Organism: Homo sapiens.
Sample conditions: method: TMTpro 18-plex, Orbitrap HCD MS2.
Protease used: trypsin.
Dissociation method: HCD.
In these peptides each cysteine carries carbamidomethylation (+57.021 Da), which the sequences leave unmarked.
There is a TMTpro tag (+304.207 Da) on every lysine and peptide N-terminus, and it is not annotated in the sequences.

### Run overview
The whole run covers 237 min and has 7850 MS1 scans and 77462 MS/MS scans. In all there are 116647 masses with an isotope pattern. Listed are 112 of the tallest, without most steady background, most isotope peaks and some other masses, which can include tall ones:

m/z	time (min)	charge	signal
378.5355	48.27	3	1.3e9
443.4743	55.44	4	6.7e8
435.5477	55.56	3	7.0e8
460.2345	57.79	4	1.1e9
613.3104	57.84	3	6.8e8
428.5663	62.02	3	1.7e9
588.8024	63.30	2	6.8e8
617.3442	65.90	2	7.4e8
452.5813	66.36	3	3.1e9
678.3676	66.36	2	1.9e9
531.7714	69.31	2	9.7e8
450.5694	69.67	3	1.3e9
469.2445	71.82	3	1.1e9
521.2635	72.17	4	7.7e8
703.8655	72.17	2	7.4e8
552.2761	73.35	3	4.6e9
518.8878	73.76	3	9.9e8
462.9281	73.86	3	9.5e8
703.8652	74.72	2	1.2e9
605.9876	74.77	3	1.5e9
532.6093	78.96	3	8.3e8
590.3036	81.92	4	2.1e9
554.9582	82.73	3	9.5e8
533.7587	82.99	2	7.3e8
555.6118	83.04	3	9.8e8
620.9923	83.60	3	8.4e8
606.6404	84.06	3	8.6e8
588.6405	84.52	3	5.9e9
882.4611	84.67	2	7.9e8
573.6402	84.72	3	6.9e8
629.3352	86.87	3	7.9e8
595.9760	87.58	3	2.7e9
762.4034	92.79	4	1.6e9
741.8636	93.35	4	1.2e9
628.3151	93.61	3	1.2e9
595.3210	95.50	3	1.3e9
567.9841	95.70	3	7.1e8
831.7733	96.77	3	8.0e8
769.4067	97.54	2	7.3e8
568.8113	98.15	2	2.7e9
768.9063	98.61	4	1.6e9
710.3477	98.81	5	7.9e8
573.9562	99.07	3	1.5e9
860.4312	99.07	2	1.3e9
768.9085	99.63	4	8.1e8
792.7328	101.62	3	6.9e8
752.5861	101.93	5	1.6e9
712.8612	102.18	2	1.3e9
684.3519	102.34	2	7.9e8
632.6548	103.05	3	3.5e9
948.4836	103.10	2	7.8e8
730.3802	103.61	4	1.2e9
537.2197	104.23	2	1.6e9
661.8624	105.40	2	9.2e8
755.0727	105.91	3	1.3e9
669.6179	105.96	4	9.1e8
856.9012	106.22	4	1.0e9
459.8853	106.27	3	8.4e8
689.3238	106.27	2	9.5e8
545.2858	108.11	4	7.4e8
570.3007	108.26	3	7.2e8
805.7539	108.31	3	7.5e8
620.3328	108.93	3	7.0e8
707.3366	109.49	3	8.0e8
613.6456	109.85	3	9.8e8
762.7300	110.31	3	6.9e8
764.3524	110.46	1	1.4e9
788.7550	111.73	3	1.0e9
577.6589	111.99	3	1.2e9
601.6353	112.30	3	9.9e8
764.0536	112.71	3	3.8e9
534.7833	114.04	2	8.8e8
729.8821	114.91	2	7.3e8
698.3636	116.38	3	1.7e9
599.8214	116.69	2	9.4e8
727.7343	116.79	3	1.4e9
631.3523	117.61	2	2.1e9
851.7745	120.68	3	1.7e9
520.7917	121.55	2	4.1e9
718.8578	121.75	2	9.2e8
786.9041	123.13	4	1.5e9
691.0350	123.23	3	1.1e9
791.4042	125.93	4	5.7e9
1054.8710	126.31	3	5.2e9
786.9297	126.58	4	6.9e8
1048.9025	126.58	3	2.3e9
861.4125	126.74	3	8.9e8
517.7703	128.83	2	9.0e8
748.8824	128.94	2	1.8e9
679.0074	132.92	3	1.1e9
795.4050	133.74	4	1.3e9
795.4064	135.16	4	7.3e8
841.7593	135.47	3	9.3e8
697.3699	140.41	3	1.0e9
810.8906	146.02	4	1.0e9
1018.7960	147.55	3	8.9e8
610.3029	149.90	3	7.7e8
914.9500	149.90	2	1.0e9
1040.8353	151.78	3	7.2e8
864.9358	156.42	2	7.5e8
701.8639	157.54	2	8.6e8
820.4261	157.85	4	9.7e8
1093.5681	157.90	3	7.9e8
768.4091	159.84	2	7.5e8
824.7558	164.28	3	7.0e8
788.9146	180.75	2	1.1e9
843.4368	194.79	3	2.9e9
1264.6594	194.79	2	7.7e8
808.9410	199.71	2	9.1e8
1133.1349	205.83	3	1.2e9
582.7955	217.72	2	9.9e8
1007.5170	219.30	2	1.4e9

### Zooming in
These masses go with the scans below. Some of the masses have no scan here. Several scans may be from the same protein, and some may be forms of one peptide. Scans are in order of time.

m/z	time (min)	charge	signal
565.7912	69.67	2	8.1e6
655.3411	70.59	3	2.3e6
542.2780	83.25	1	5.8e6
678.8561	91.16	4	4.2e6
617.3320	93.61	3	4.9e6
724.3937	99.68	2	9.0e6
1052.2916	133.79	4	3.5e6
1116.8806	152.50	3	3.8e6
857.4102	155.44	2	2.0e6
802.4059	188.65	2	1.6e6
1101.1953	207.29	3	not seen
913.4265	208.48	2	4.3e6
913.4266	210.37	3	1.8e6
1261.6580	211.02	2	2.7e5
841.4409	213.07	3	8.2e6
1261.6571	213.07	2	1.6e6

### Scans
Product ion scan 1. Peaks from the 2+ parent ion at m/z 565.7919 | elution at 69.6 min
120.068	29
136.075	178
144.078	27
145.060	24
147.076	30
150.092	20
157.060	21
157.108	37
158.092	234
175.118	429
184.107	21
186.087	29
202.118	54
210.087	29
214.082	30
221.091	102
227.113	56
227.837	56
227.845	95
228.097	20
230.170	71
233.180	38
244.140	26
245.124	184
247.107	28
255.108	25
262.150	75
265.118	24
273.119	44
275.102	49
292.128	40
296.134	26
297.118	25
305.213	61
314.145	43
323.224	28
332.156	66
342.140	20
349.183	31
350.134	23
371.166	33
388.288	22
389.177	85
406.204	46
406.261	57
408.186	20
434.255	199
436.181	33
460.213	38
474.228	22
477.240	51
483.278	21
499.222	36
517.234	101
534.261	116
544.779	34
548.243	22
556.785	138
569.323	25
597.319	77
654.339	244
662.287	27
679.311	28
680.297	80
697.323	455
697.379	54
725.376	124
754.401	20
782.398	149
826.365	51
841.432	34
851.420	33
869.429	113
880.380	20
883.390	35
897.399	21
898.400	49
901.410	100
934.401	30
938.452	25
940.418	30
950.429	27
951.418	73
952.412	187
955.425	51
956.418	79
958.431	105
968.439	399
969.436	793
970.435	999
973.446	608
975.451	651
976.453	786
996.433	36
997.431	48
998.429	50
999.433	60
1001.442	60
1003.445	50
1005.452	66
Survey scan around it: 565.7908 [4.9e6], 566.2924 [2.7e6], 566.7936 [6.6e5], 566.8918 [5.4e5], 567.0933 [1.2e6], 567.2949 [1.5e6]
Peaks accounted for:
y1 +R: 175.118
y2 +S: 262.150
y3 +S: 349.183
y4 +G: 406.204
y5 +A: 477.240
y6 +G: 534.261
y7 +Y: 697.323
b1 +E: 434.255
b2 +Y: 597.319
b3 +G: 654.339
b4 +A: 725.376
b5 +G: 782.398
b6 +S: 869.429
y1-H2O: 157.108
y1-NH3: 158.092
y2-H2O: 244.140
y2-NH3: 245.124
y3-NH3: 332.156
y4-NH3: 389.177
y5-NH3: 460.213
y6-NH3: 517.234
y7-H2O: 679.311
y7-NH3: 680.297
b6-H2O: 851.420
b7-H2O: 938.452
a1: 406.261
a2: 569.323
a4: 697.379
a5: 754.401
a6: 841.432
p-H2O++: 556.785
internal GAG: 186.087
internal GAGS: 273.119
internal YGA: 292.128
Imm-Y: 136.075
cleaved tag: 305.213
Interpretation: EYGAGSSR
How sure: 99%
From: Cytoplasmic aconitate hydratase (ACO1, P21399)

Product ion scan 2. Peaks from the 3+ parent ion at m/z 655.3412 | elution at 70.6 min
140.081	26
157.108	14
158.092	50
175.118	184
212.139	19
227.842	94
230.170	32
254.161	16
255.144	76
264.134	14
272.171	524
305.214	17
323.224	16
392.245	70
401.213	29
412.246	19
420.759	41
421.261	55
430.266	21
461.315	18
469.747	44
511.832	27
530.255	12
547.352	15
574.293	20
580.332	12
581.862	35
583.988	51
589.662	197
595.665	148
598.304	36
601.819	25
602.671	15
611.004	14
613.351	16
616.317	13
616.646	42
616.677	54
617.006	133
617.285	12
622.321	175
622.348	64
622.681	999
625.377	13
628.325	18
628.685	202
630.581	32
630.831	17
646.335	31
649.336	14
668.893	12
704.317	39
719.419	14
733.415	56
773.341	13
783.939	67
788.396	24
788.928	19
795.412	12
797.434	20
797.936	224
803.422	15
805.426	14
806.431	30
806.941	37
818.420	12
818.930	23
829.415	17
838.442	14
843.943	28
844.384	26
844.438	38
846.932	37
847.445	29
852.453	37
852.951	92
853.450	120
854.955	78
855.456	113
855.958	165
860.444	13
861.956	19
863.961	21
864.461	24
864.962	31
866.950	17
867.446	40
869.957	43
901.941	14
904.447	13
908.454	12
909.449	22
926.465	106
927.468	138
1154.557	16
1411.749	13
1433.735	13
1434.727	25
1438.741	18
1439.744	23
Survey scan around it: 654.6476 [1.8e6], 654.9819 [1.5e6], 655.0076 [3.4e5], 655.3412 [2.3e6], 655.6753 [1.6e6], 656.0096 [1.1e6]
Peaks accounted for:
y1 +R: 175.118
y2 +P: 272.171
y3 +E: 401.213
y4 +E: 530.255
y5 +S: 617.285
y6 +S: 704.317
b1 +R: 461.315
b3++ +KE: 511.832
b4++ +A: 547.352
b9++: 846.932
y1-H2O: 157.108
y1-NH3: 158.092
y2-H2O: 254.161
y2-NH3: 255.144
y7-H3PO4: 773.341
y8-H3PO4: 844.384
b5-H3PO4++: 581.862
b6-H3PO4++: 625.377
b7-H3PO4++: 668.893
b8-H3PO4++: 733.415
b9-H3PO4++: 797.936
p-H3PO4+++: 622.681
p-H2O+++: 649.336
cleaved tag: 305.214
Interpretation: RKEAS(ph)SSEEPR
How sure: 98%
From: NK-tumor recognition protein (NKTR, P30414)

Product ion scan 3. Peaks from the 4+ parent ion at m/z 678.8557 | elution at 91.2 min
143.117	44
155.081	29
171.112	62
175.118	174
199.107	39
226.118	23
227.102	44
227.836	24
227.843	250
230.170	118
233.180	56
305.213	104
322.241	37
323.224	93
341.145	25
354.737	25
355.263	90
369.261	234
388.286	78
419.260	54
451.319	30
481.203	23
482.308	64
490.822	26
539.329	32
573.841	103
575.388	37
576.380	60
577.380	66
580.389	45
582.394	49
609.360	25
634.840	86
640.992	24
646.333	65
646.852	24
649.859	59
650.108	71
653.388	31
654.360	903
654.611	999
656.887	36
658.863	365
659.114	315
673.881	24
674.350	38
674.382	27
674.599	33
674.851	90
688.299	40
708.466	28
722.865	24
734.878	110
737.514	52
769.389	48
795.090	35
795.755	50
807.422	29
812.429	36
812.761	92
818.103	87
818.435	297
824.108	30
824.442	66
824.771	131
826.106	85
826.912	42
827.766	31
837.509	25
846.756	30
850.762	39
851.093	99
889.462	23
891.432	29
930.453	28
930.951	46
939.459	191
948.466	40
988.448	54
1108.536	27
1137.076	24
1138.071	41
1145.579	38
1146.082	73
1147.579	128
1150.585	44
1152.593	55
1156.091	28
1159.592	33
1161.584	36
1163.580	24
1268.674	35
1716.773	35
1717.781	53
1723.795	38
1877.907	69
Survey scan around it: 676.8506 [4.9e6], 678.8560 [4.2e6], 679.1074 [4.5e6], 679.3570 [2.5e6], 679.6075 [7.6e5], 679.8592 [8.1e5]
Peaks accounted for:
y1 +R: 175.118
y3 +TK: 708.466
y3++: 354.737
y4 +E: 837.509
y4++: 419.260
y8: 1268.674
y8++: 634.840
y10++ +AE: 734.878
y14++: 988.448
b1 +K: 737.514
b1++: 369.261
b3++ +PE: 482.308
b4++ +N: 539.329
b7++ +S(ph)AE: 722.865
y11-H3PO4++: 769.389
y14-H3PO4: 1877.907
y14-H3PO4++: 939.459
b5-H3PO4++: 573.841
b6-H3PO4++: 609.360
b7-H3PO4++: 673.881
b11-H3PO4++: 889.462
p-H3PO4++++: 654.360
p-H2O++++: 674.350
p-NH3++++: 674.599
internal PEN: 341.145
cleaved tag: 305.213
p-H3PO4++++ iso1: 654.611
b7-H3PO4++ iso1: 674.382
p-NH3++++ iso1: 674.851
Interpretation: KPENS(ph)AESNTEETKR
How sure: 99%
From: Protein SAAL1 (SAAL1, Q96ER3)

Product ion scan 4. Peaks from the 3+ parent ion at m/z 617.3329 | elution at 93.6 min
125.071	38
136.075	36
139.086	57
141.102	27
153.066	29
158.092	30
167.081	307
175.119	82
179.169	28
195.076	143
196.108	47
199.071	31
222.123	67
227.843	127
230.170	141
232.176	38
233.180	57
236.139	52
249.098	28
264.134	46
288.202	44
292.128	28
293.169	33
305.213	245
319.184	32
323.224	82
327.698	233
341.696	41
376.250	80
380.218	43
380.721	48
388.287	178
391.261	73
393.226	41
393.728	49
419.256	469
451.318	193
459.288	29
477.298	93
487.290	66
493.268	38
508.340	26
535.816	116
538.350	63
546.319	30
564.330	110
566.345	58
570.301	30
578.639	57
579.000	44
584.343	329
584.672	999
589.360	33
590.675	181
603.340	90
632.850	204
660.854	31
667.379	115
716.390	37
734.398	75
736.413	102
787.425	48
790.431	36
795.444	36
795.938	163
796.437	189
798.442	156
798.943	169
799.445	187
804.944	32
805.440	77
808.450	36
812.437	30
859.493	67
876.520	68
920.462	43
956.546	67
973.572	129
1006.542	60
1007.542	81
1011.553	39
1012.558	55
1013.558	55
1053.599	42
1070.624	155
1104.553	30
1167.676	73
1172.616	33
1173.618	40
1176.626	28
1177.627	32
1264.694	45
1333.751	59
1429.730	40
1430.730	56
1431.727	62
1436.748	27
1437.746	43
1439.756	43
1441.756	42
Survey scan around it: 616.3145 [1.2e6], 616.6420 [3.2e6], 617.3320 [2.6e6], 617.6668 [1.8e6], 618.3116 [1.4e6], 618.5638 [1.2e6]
Peaks accounted for:
y1 +K: 451.318
y2 +D: 566.345
y5 +PGR: 876.520
y6 +P: 973.572
y6++: 487.290
y7 +P: 1070.624
y7++: 535.816
y8 +P: 1167.676
y8++: 584.343
y10 +PS(ph): 1431.727
b1 +N: 419.256
y5-NH3: 859.493
y6-NH3: 956.546
y7-NH3: 1053.599
y10-H3PO4: 1333.751
y10-H3PO4++: 667.379
a1: 391.261
p-H3PO4+++: 584.672
cleaved tag: 305.213
Interpretation: NPS(ph)PPPPGRDK
How sure: 99%
From: Protein SAAL1 (SAAL1, Q96ER3)

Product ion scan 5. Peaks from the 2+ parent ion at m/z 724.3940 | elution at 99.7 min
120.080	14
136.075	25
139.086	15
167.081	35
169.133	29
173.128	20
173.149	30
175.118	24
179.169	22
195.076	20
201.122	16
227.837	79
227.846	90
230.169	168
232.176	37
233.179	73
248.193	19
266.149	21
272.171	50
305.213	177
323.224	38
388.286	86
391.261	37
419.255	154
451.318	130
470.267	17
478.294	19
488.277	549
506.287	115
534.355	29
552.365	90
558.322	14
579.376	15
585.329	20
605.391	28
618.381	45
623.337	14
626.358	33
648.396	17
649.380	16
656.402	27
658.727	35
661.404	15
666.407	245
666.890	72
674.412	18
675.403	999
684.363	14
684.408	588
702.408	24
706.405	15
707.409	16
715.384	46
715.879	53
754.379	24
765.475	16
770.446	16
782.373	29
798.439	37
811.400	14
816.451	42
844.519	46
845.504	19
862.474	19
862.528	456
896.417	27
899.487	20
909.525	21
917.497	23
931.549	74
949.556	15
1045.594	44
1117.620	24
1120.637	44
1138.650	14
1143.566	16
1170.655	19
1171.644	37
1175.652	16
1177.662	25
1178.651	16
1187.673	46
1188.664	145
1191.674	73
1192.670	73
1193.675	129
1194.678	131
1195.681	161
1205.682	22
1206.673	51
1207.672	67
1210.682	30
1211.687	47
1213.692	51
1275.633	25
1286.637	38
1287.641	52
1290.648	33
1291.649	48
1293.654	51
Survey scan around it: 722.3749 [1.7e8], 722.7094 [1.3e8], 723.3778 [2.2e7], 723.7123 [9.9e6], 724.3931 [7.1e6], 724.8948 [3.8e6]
Peaks accounted for:
y1 +K: 451.318
y2 +T: 552.365
y3 +N: 666.407
y4 +V: 765.475
y5 +P: 862.528
b1 +N: 419.255
b4 +S(ph)PV: 782.373
b5 +N: 896.417
y2-H2O: 534.355
y3-H2O: 648.396
y3-NH3: 649.380
y5-H2O: 844.519
y5-NH3: 845.504
y6-H3PO4: 931.549
b2-H3PO4: 488.277
b3-H3PO4: 585.329
b5-H3PO4: 798.439
b6-H3PO4: 899.487
a1: 391.261
a4: 754.379
p-H3PO4++: 675.403
p-H2O++: 715.384
p-NH3++: 715.879
cleaved tag: 305.213
Interpretation: NS(ph)PVNTK
How sure: 99%
From: Actin-related protein 2/3 complex subunit 5-like protein (ARPC5L, Q9BPX5)

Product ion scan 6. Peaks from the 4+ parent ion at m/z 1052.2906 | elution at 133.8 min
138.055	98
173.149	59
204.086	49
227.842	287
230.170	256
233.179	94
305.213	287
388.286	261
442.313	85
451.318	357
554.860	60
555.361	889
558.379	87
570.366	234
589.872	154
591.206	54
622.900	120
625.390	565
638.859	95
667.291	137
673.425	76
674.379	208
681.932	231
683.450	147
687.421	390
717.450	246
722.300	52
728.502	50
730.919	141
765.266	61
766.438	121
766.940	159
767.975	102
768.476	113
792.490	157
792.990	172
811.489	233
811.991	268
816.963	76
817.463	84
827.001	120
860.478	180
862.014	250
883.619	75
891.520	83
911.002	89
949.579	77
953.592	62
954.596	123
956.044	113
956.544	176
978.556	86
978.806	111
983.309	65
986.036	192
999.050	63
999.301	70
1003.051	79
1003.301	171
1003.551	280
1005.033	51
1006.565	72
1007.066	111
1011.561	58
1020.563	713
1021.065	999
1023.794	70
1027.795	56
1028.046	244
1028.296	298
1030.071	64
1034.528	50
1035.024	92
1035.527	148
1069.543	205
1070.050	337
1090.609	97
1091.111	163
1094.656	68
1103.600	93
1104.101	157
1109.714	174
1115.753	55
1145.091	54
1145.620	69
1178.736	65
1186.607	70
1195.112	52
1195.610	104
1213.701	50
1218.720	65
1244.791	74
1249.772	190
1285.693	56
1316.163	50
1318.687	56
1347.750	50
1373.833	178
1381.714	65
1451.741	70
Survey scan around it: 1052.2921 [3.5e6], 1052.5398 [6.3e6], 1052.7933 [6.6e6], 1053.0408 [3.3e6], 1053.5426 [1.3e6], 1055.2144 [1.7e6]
Peaks accounted for: no ion series assigned
Interpretation: none found

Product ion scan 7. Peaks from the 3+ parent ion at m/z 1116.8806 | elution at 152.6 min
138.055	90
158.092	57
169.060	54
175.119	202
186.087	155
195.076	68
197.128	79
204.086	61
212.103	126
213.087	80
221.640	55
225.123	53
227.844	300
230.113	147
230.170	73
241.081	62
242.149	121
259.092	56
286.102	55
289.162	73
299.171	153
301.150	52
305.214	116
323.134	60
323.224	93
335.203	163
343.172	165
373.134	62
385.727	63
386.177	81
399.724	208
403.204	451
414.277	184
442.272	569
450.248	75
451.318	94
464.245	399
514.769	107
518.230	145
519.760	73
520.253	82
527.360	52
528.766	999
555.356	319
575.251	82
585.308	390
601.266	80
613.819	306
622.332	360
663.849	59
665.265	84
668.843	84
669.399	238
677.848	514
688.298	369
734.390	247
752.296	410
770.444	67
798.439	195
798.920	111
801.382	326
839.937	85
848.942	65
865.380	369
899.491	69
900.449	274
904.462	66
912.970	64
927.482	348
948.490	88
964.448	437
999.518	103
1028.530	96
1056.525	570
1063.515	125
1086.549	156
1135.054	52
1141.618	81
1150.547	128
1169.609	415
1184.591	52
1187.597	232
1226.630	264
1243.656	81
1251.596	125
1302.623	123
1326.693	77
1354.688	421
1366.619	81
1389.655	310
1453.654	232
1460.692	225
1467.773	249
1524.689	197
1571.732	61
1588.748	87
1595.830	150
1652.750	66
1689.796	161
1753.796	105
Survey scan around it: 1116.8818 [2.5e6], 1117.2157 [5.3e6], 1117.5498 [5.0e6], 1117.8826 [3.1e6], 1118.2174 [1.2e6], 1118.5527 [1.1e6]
Peaks accounted for:
y1 +R: 175.119
y2 +N: 289.162
y3 +N: 403.204
y4 +D: 518.230
y5 +M(ox): 665.265
y6 +S: 752.296
y7 +L: 865.380
y8 +V: 964.448
y9 +V: 1063.515
y10 +S: 1150.547
y11 +T: 1251.596
y12 +D: 1366.619
y13 +S: 1453.654
y14 +A: 1524.689
y15 +Q: 1652.750
y16 +T: 1753.796
b1 +H: 442.272
b1++: 221.640
b2 +L: 555.356
b3 +N: 669.399
b3++: 335.203
b4 +E: 798.439
b4++: 399.724
b5 +E: 927.482
b5++: 464.245
b6 +E: 1056.525
b6++: 528.766
b7 +L: 1169.609
b7++: 585.308
b8 +G: 1226.630
b8++: 613.819
b9 +Q: 1354.688
b9++: 677.848
b10 +L: 1467.773
b10++: 734.390
b11 +Q: 1595.830
b12++ +T: 848.942
b13++ +Q: 912.970
b14++ +A: 948.490
y1-NH3: 158.092
y3-NH3: 386.177
y5-CH4SO: 601.266
y6-CH4SO: 688.298
y7-CH4SO: 801.382
y8-CH4SO: 900.449
y9-CH4SO: 999.518
y10-CH4SO: 1086.549
y11-CH4SO: 1187.597
y12-CH4SO: 1302.623
y13-CH4SO: 1389.655
y14-CH4SO: 1460.692
y15-CH4SO: 1588.748
y16-CH4SO: 1689.796
b6-H2O++: 519.760
b6-NH3++: 520.253
b9-H2O++: 668.843
b12-H2O++: 839.937
b13-NH3++: 904.462
b18-NH3++: 1135.054
a1: 414.277
a2: 527.360
a4: 770.444
a5: 899.491
a6: 1028.530
a7: 1141.618
a9: 1326.693
internal GQ: 186.087
internal QT-H2O: 212.103
internal QT: 230.113
internal EE-H2O: 241.081
internal QL: 242.149
internal EE: 259.092
internal LGQ: 299.171
internal TQA: 301.150
internal NEE: 373.134
cleaved tag: 305.214
Interpretation: HLNEEELGQLQTQASDTSVVLSM(ox)DNNR
How sure: 99%
From: Keratin, type II cytoskeletal 78 (KRT78, Q8N1N4) (or a close relative), a common contaminant

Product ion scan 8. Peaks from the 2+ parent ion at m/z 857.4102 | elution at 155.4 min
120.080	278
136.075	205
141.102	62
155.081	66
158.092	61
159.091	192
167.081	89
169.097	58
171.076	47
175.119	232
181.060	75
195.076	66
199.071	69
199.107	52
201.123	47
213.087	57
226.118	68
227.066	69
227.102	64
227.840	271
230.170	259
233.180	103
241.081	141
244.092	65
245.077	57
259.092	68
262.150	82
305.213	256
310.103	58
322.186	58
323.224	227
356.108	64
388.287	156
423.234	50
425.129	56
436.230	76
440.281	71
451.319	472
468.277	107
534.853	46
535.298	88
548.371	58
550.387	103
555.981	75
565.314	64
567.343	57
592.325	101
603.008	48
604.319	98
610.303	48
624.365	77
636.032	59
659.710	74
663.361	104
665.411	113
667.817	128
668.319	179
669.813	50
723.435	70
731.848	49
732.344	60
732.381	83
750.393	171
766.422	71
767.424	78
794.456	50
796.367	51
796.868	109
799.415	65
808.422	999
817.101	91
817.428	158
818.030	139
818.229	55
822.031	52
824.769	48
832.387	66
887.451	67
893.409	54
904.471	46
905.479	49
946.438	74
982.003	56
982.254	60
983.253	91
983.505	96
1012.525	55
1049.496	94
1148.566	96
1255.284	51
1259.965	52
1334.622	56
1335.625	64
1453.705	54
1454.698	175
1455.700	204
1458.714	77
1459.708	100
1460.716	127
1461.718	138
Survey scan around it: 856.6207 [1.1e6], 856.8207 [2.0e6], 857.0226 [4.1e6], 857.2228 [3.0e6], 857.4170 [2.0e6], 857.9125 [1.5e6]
Peaks accounted for:
y1 +R: 175.119
y2 +F: 322.186
y4 +GG: 436.230
y5 +V: 535.298
b1 +Y: 468.277
b2 +V: 567.343
b3 +G: 624.365
b4 +V: 723.435
b7 +SSD: 1012.525
y1-NH3: 158.092
y6-H3PO4: 604.319
y9-H3PO4: 893.409
y11-H3PO4: 1049.496
y12-H3PO4: 1148.566
a1: 440.281
p-H3PO4++: 808.422
Imm-F: 120.080
Imm-Y: 136.075
cleaved tag: 305.213
Interpretation: YVGVSSDS(ph)VGGFR
How sure: 95%
From: Clathrin interactor 1 (CLINT1, Q14677)

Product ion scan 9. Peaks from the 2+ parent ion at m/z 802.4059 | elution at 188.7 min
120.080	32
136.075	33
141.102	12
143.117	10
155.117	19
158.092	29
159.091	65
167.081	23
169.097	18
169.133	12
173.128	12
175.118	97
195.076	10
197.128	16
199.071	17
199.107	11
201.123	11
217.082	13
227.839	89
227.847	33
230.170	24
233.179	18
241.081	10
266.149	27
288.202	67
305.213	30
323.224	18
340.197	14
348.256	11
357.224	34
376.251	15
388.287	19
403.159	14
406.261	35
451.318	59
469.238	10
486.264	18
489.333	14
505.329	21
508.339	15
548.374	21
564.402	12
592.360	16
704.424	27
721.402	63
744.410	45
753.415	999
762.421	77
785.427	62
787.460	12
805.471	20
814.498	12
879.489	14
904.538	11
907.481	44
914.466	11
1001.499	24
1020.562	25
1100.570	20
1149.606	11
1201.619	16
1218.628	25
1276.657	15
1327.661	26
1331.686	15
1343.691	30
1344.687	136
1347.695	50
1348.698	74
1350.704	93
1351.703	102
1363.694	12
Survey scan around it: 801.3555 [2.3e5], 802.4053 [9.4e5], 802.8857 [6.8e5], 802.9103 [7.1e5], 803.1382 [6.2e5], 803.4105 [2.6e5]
Peaks accounted for:
y1 +R: 175.118
y2 +I: 288.202
b1 +T: 406.261
b2 +V: 505.329
b3 +S: 592.360
b4 +E: 721.402
b5 +W: 907.481
b6 +L: 1020.562
b7 +E: 1149.606
y1-NH3: 158.092
y3-H3PO4: 357.224
y4-H3PO4: 486.264
y6-H3PO4: 785.427
y7-H3PO4: 914.466
y8-H3PO4: 1001.499
y9-H3PO4: 1100.570
b8-H3PO4: 1218.628
a5: 879.489
p-H3PO4++: 753.415
internal SE-H2O: 199.071
internal SE: 217.082
internal SEW: 403.159
Imm-W: 159.091
cleaved tag: 305.213
Interpretation: TVSEWLES(ph)IR
How sure: 99%
From: Ephrin type-A receptor 1 (EPHA1, P21709)

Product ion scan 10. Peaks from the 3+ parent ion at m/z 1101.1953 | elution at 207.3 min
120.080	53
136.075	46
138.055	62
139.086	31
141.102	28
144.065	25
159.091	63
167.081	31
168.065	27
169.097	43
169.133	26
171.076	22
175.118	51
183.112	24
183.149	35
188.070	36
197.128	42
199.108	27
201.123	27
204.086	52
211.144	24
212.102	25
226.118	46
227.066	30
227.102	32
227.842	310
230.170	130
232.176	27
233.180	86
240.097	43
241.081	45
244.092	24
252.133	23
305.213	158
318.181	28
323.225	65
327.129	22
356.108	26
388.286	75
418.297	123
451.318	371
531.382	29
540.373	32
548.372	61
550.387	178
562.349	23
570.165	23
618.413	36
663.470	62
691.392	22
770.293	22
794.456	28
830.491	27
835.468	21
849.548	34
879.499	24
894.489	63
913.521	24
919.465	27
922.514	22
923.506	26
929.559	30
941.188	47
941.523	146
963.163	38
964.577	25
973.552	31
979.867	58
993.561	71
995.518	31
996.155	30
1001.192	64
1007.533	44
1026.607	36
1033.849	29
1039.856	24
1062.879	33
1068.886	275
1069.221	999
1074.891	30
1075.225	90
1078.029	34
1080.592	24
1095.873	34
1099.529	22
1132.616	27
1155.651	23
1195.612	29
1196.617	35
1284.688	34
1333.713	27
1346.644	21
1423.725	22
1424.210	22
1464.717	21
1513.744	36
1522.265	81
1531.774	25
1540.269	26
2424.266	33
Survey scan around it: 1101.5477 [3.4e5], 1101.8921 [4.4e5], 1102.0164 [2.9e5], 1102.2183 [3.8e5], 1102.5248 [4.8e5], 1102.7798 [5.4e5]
Peaks accounted for:
y1 +K: 451.318
y2 +V: 550.387
y3 +L: 663.470
y4 +W: 849.548
y5 +D: 964.577
b1 +L: 418.297
b2 +L: 531.382
b3 +S: 618.413
b5 +M(ox)E: 894.489
b6 +V: 993.561
b7 +S: 1080.592
b8 +D: 1195.612
b5-CH4SO: 830.491
b6-CH4SO: 929.559
Imm-W: 159.091
cleaved tag: 305.213
b8 iso1: 1196.617
Interpretation: LLSM(ox)EVSDTSDSEQGT(ph)EQDWLVK
How sure: 25%
Other contenders: LLSM(ox)EVSDTSDS(ph)EQGTEQDWLVK (25%); LLSM(ox)EVSDTS(ph)DSEQGTEQDWLVK (25%); LLSM(ox)EVSDT(ph)SDSEQGTEQDWLVK (20%)
Too few site-determining ions to place the modification firmly.
From: Major facilitator superfamily domain-containing protein 6-like (MFSD6L, Q8IWD5)

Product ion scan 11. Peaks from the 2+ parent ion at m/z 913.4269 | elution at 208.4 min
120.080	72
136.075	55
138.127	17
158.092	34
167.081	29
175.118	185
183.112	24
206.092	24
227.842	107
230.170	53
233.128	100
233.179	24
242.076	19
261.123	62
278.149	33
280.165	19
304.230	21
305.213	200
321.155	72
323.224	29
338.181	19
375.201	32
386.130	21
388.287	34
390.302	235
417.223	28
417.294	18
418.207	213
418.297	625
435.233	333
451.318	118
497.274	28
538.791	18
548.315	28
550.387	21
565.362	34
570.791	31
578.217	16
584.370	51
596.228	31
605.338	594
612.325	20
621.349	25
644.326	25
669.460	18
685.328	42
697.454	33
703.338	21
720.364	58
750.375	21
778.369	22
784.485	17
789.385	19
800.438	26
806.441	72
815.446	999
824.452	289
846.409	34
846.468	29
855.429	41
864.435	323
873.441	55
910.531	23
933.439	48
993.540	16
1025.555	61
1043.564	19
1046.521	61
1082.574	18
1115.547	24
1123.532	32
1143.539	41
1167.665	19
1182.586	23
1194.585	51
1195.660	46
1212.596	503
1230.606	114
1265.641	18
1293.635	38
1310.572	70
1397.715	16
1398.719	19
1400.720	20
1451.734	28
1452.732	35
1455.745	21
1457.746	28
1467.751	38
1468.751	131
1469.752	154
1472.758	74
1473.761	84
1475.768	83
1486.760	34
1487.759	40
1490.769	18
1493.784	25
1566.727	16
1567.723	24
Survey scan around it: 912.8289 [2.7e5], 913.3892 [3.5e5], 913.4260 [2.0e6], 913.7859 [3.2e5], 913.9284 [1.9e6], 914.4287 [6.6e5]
Peaks accounted for:
y1 +R: 175.118
y2 +Y: 338.181
y3 +P: 435.233
y4 +I: 548.315
y5 +G: 605.338
y6 +D: 720.364
b1 +L: 418.297
y1-NH3: 158.092
y2-NH3: 321.155
y3-H2O: 417.223
y3-NH3: 418.207
y6-NH3: 703.338
y7-H3PO4: 789.385
y8-H3PO4: 846.409
y9-H3PO4: 933.439
y10-H3PO4: 1046.521
y12-H3PO4: 1310.572
b3-H3PO4: 584.370
b4-H3PO4: 697.454
b5-H3PO4: 784.485
b8-H3PO4: 1123.532
b10-H3PO4: 1293.635
a1: 390.302
p-H3PO4++: 864.435
Imm-Y: 136.075
cleaved tag: 305.213
Interpretation: LPS(ph)LSGS(ph)DGIPYR
How sure: 98%
From: Ephrin type-A receptor 1 (EPHA1, P21709)

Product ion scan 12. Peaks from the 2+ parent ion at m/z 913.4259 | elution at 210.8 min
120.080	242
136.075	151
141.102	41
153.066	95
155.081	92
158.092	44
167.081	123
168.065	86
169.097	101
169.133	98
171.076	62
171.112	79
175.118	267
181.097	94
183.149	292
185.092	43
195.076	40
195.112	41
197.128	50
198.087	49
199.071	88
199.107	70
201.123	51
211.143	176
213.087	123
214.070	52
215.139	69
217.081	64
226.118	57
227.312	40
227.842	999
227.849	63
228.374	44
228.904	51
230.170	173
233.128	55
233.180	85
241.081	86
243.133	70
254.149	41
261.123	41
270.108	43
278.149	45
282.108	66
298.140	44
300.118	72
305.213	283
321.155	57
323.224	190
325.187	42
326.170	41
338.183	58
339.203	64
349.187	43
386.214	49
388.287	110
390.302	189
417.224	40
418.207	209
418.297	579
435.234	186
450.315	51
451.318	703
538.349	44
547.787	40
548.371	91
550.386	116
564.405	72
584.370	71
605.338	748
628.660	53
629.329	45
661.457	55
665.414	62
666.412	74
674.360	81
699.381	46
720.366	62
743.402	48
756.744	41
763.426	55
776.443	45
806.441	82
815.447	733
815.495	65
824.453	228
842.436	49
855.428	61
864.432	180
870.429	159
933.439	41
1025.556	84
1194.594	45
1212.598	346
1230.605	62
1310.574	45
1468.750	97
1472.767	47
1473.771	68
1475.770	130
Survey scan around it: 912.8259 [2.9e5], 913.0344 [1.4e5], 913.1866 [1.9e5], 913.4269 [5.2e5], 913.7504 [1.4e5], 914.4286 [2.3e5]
The same precursor as scan 11, but 2 min later. A modification may sit on another residue here, which would move the fragments between the two sites. Recurring here: that scan's b1, y1, y2, y3, y5 and y6.
Peaks accounted for:
y1 +R: 175.118
y2 +Y: 338.183
y3 +P: 435.234
y5 +GI: 605.338
y6 +D: 720.366
b1 +L: 418.297
y1-NH3: 158.092
y2-NH3: 321.155
y3-H2O: 417.224
y3-NH3: 418.207
y9-H3PO4: 933.439
y12-H3PO4: 1310.574
b3-H3PO4: 584.370
a1: 390.302
Imm-Y: 136.075
cleaved tag: 305.213
Interpretation: LPS(ph)LS(ph)GSDGIPYR
How sure: 90%
Other contenders: LPS(ph)LSGS(ph)DGIPYR (5%)
Too few site-determining ions to place the modification firmly.
From: Ephrin type-A receptor 1 (EPHA1, P21709)

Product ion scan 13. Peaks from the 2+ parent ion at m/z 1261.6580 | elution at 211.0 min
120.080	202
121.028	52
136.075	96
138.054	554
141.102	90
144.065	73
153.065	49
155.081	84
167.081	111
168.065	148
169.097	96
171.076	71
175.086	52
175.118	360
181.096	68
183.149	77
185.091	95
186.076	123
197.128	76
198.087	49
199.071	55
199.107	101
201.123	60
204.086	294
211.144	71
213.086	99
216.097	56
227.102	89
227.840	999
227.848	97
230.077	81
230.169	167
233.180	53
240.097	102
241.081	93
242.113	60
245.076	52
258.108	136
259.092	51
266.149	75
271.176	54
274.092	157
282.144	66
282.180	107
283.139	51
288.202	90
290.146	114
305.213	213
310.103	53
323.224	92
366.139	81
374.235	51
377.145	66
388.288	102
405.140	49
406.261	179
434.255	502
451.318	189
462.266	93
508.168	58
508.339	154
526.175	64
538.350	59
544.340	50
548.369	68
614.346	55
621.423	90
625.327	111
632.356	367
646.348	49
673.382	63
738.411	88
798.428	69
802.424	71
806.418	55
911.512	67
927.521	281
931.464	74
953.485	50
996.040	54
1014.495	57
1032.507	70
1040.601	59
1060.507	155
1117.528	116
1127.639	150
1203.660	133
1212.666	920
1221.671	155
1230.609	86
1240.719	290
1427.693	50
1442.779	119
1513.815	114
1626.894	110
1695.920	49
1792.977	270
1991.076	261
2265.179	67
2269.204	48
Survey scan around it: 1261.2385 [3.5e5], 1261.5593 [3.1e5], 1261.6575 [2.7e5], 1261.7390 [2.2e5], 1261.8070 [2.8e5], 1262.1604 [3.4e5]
Peaks accounted for:
y1 +R: 175.118
y2 +L: 288.202
y5 +TQE: 646.348
y8 +PIA: 927.521
y9 +L: 1040.601
y10 +S: 1127.639
y11 +I: 1240.719
y13 +SD: 1442.779
y14 +A: 1513.815
y15 +I: 1626.894
b1 +E: 434.255
b3 +PT: 632.356
y2-NH3: 271.176
y16-H3PO4: 1695.920
y17-H3PO4: 1792.977
y19-H3PO4: 1991.076
y19-H3PO4++: 996.040
b3-H2O: 614.346
b5-H3PO4: 798.428
b6-H3PO4: 911.512
a1: 406.261
p-H3PO4++: 1212.666
internal PIA: 282.180
cleaved tag: 305.213
Interpretation: EPTPS(ph)IASDISLPIATQELR
How sure: 99%
From: Extended synaptotagmin-2 (ESYT2, A0FGR8)

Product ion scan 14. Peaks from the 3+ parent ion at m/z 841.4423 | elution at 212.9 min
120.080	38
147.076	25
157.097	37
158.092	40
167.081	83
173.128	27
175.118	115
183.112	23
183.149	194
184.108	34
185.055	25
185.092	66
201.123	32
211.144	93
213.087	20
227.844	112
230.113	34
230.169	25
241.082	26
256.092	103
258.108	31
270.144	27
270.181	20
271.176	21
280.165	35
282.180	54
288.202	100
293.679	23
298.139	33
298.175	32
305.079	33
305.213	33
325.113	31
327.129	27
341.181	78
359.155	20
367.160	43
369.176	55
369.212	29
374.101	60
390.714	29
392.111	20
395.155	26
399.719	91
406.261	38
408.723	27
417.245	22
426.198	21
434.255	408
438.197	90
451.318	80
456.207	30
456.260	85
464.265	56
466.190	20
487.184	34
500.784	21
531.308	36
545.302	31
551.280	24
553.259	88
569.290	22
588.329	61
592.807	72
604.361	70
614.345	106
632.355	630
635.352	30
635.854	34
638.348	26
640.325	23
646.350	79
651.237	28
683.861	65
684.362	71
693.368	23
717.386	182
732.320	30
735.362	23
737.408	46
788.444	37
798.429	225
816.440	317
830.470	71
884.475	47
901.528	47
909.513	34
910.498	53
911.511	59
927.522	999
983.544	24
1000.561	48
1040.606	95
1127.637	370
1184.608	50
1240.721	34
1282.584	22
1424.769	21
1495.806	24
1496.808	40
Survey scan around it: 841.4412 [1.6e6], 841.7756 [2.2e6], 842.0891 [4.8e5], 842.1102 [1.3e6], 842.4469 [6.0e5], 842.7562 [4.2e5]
Same neutral mass as scan 13, in a different charge state, but 2 min later. A modification may sit on another residue here, which would move the fragments between the two sites. The peaks in common include that scan's b3, y1, y2, y5, y8, y9, y10 and y11.
Peaks accounted for:
y1 +R: 175.118
y2 +L: 288.202
y3 +E: 417.245
y4 +Q: 545.302
y5 +T: 646.350
y6 +A: 717.386
y7 +I: 830.470
y8 +P: 927.522
y8++: 464.265
y9 +L: 1040.606
y10 +S: 1127.637
y11 +I: 1240.721
b1 +E: 434.255
b2 +P: 531.308
b3 +T: 632.355
b5 +PS: 816.440
b7 +IA: 1000.561
b9 +S(ph)D: 1282.584
y1-NH3: 158.092
y2-NH3: 271.176
y8-H2O: 909.513
y8-NH3: 910.498
y13-H3PO4: 1424.769
y14-H3PO4: 1495.806
b3-H2O: 614.345
b5-H2O: 798.429
b6-H2O: 911.511
b9-H3PO4: 1184.608
a1: 406.261
a3: 604.361
a5: 788.444
internal PS-CO: 157.097
internal PS-H2O: 167.081
internal SI-CO: 173.128
internal SI-H2O: 183.112
internal LP-CO: 183.149
internal PS: 185.092
internal SI: 201.123
internal LP: 211.144
internal TQ: 230.113
internal QE: 258.108
internal PSI-H2O: 280.165
internal PIA: 282.180
internal PSI: 298.175
internal TQE: 359.155
internal PSIA: 369.212
internal PIATQE: 640.325
internal PSIAS(ph)D: 651.237
cleaved tag: 305.213
y14-H3PO4 iso1: 1496.808
Interpretation: EPTPSIAS(ph)DISLPIATQELR
How sure: 99%
From: Extended synaptotagmin-2 (ESYT2, A0FGR8)

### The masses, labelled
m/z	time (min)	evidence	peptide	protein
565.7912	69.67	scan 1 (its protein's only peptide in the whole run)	EYGAGSSR	ACO1 (rests on one peptide)
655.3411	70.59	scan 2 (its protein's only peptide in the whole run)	RKEAS(ph)SSEEPR	NKTR (rests on one peptide)
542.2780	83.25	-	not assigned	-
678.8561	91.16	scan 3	KPENS(ph)AESNTEETKR	SAAL1
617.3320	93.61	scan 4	NPS(ph)PPPPGRDK	SAAL1
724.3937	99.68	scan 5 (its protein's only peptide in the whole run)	NS(ph)PVNTK	ARPC5L (rests on one peptide)
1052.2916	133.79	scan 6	not assigned	-
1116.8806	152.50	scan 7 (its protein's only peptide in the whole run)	HLNEEELGQLQTQASDTSVVLSM(ox)DNNR	KRT78 (or a close relative), a contaminant (rests on one peptide)
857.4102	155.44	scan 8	YVGVSSDS(ph)VGGFR	CLINT1
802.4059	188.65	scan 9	TVSEWLES(ph)IR	EPHA1
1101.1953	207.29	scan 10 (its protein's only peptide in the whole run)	LLSM(ox)EVSDTSDSEQGT(ph)EQDWLVK (site uncertain)	MFSD6L (rests on one peptide)
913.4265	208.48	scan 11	LPS(ph)LSGS(ph)DGIPYR	EPHA1
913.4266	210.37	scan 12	LPS(ph)LS(ph)GSDGIPYR (site uncertain)	EPHA1
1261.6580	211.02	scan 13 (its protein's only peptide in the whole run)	EPTPS(ph)IASDISLPIATQELR	ESYT2 (rests on one peptide)
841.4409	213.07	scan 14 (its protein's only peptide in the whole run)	EPTPSIAS(ph)DISLPIATQELR	ESYT2 (rests on one peptide)
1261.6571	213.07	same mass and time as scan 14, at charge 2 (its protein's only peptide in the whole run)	EPTPSIAS(ph)DISLPIATQELR	ESYT2 (rests on one peptide)

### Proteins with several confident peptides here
- Scans 3 and 4: 2 peptides of Protein SAAL1 (SAAL1, Q96ER3). These scans cover residues 4-14 and 369-383 of its 474 residues.
- Scans 9, 11 and 12: 2 peptides of Ephrin type-A receptor 1 (EPHA1, P21709). These scans cover residues 904-926 of its 976 residues.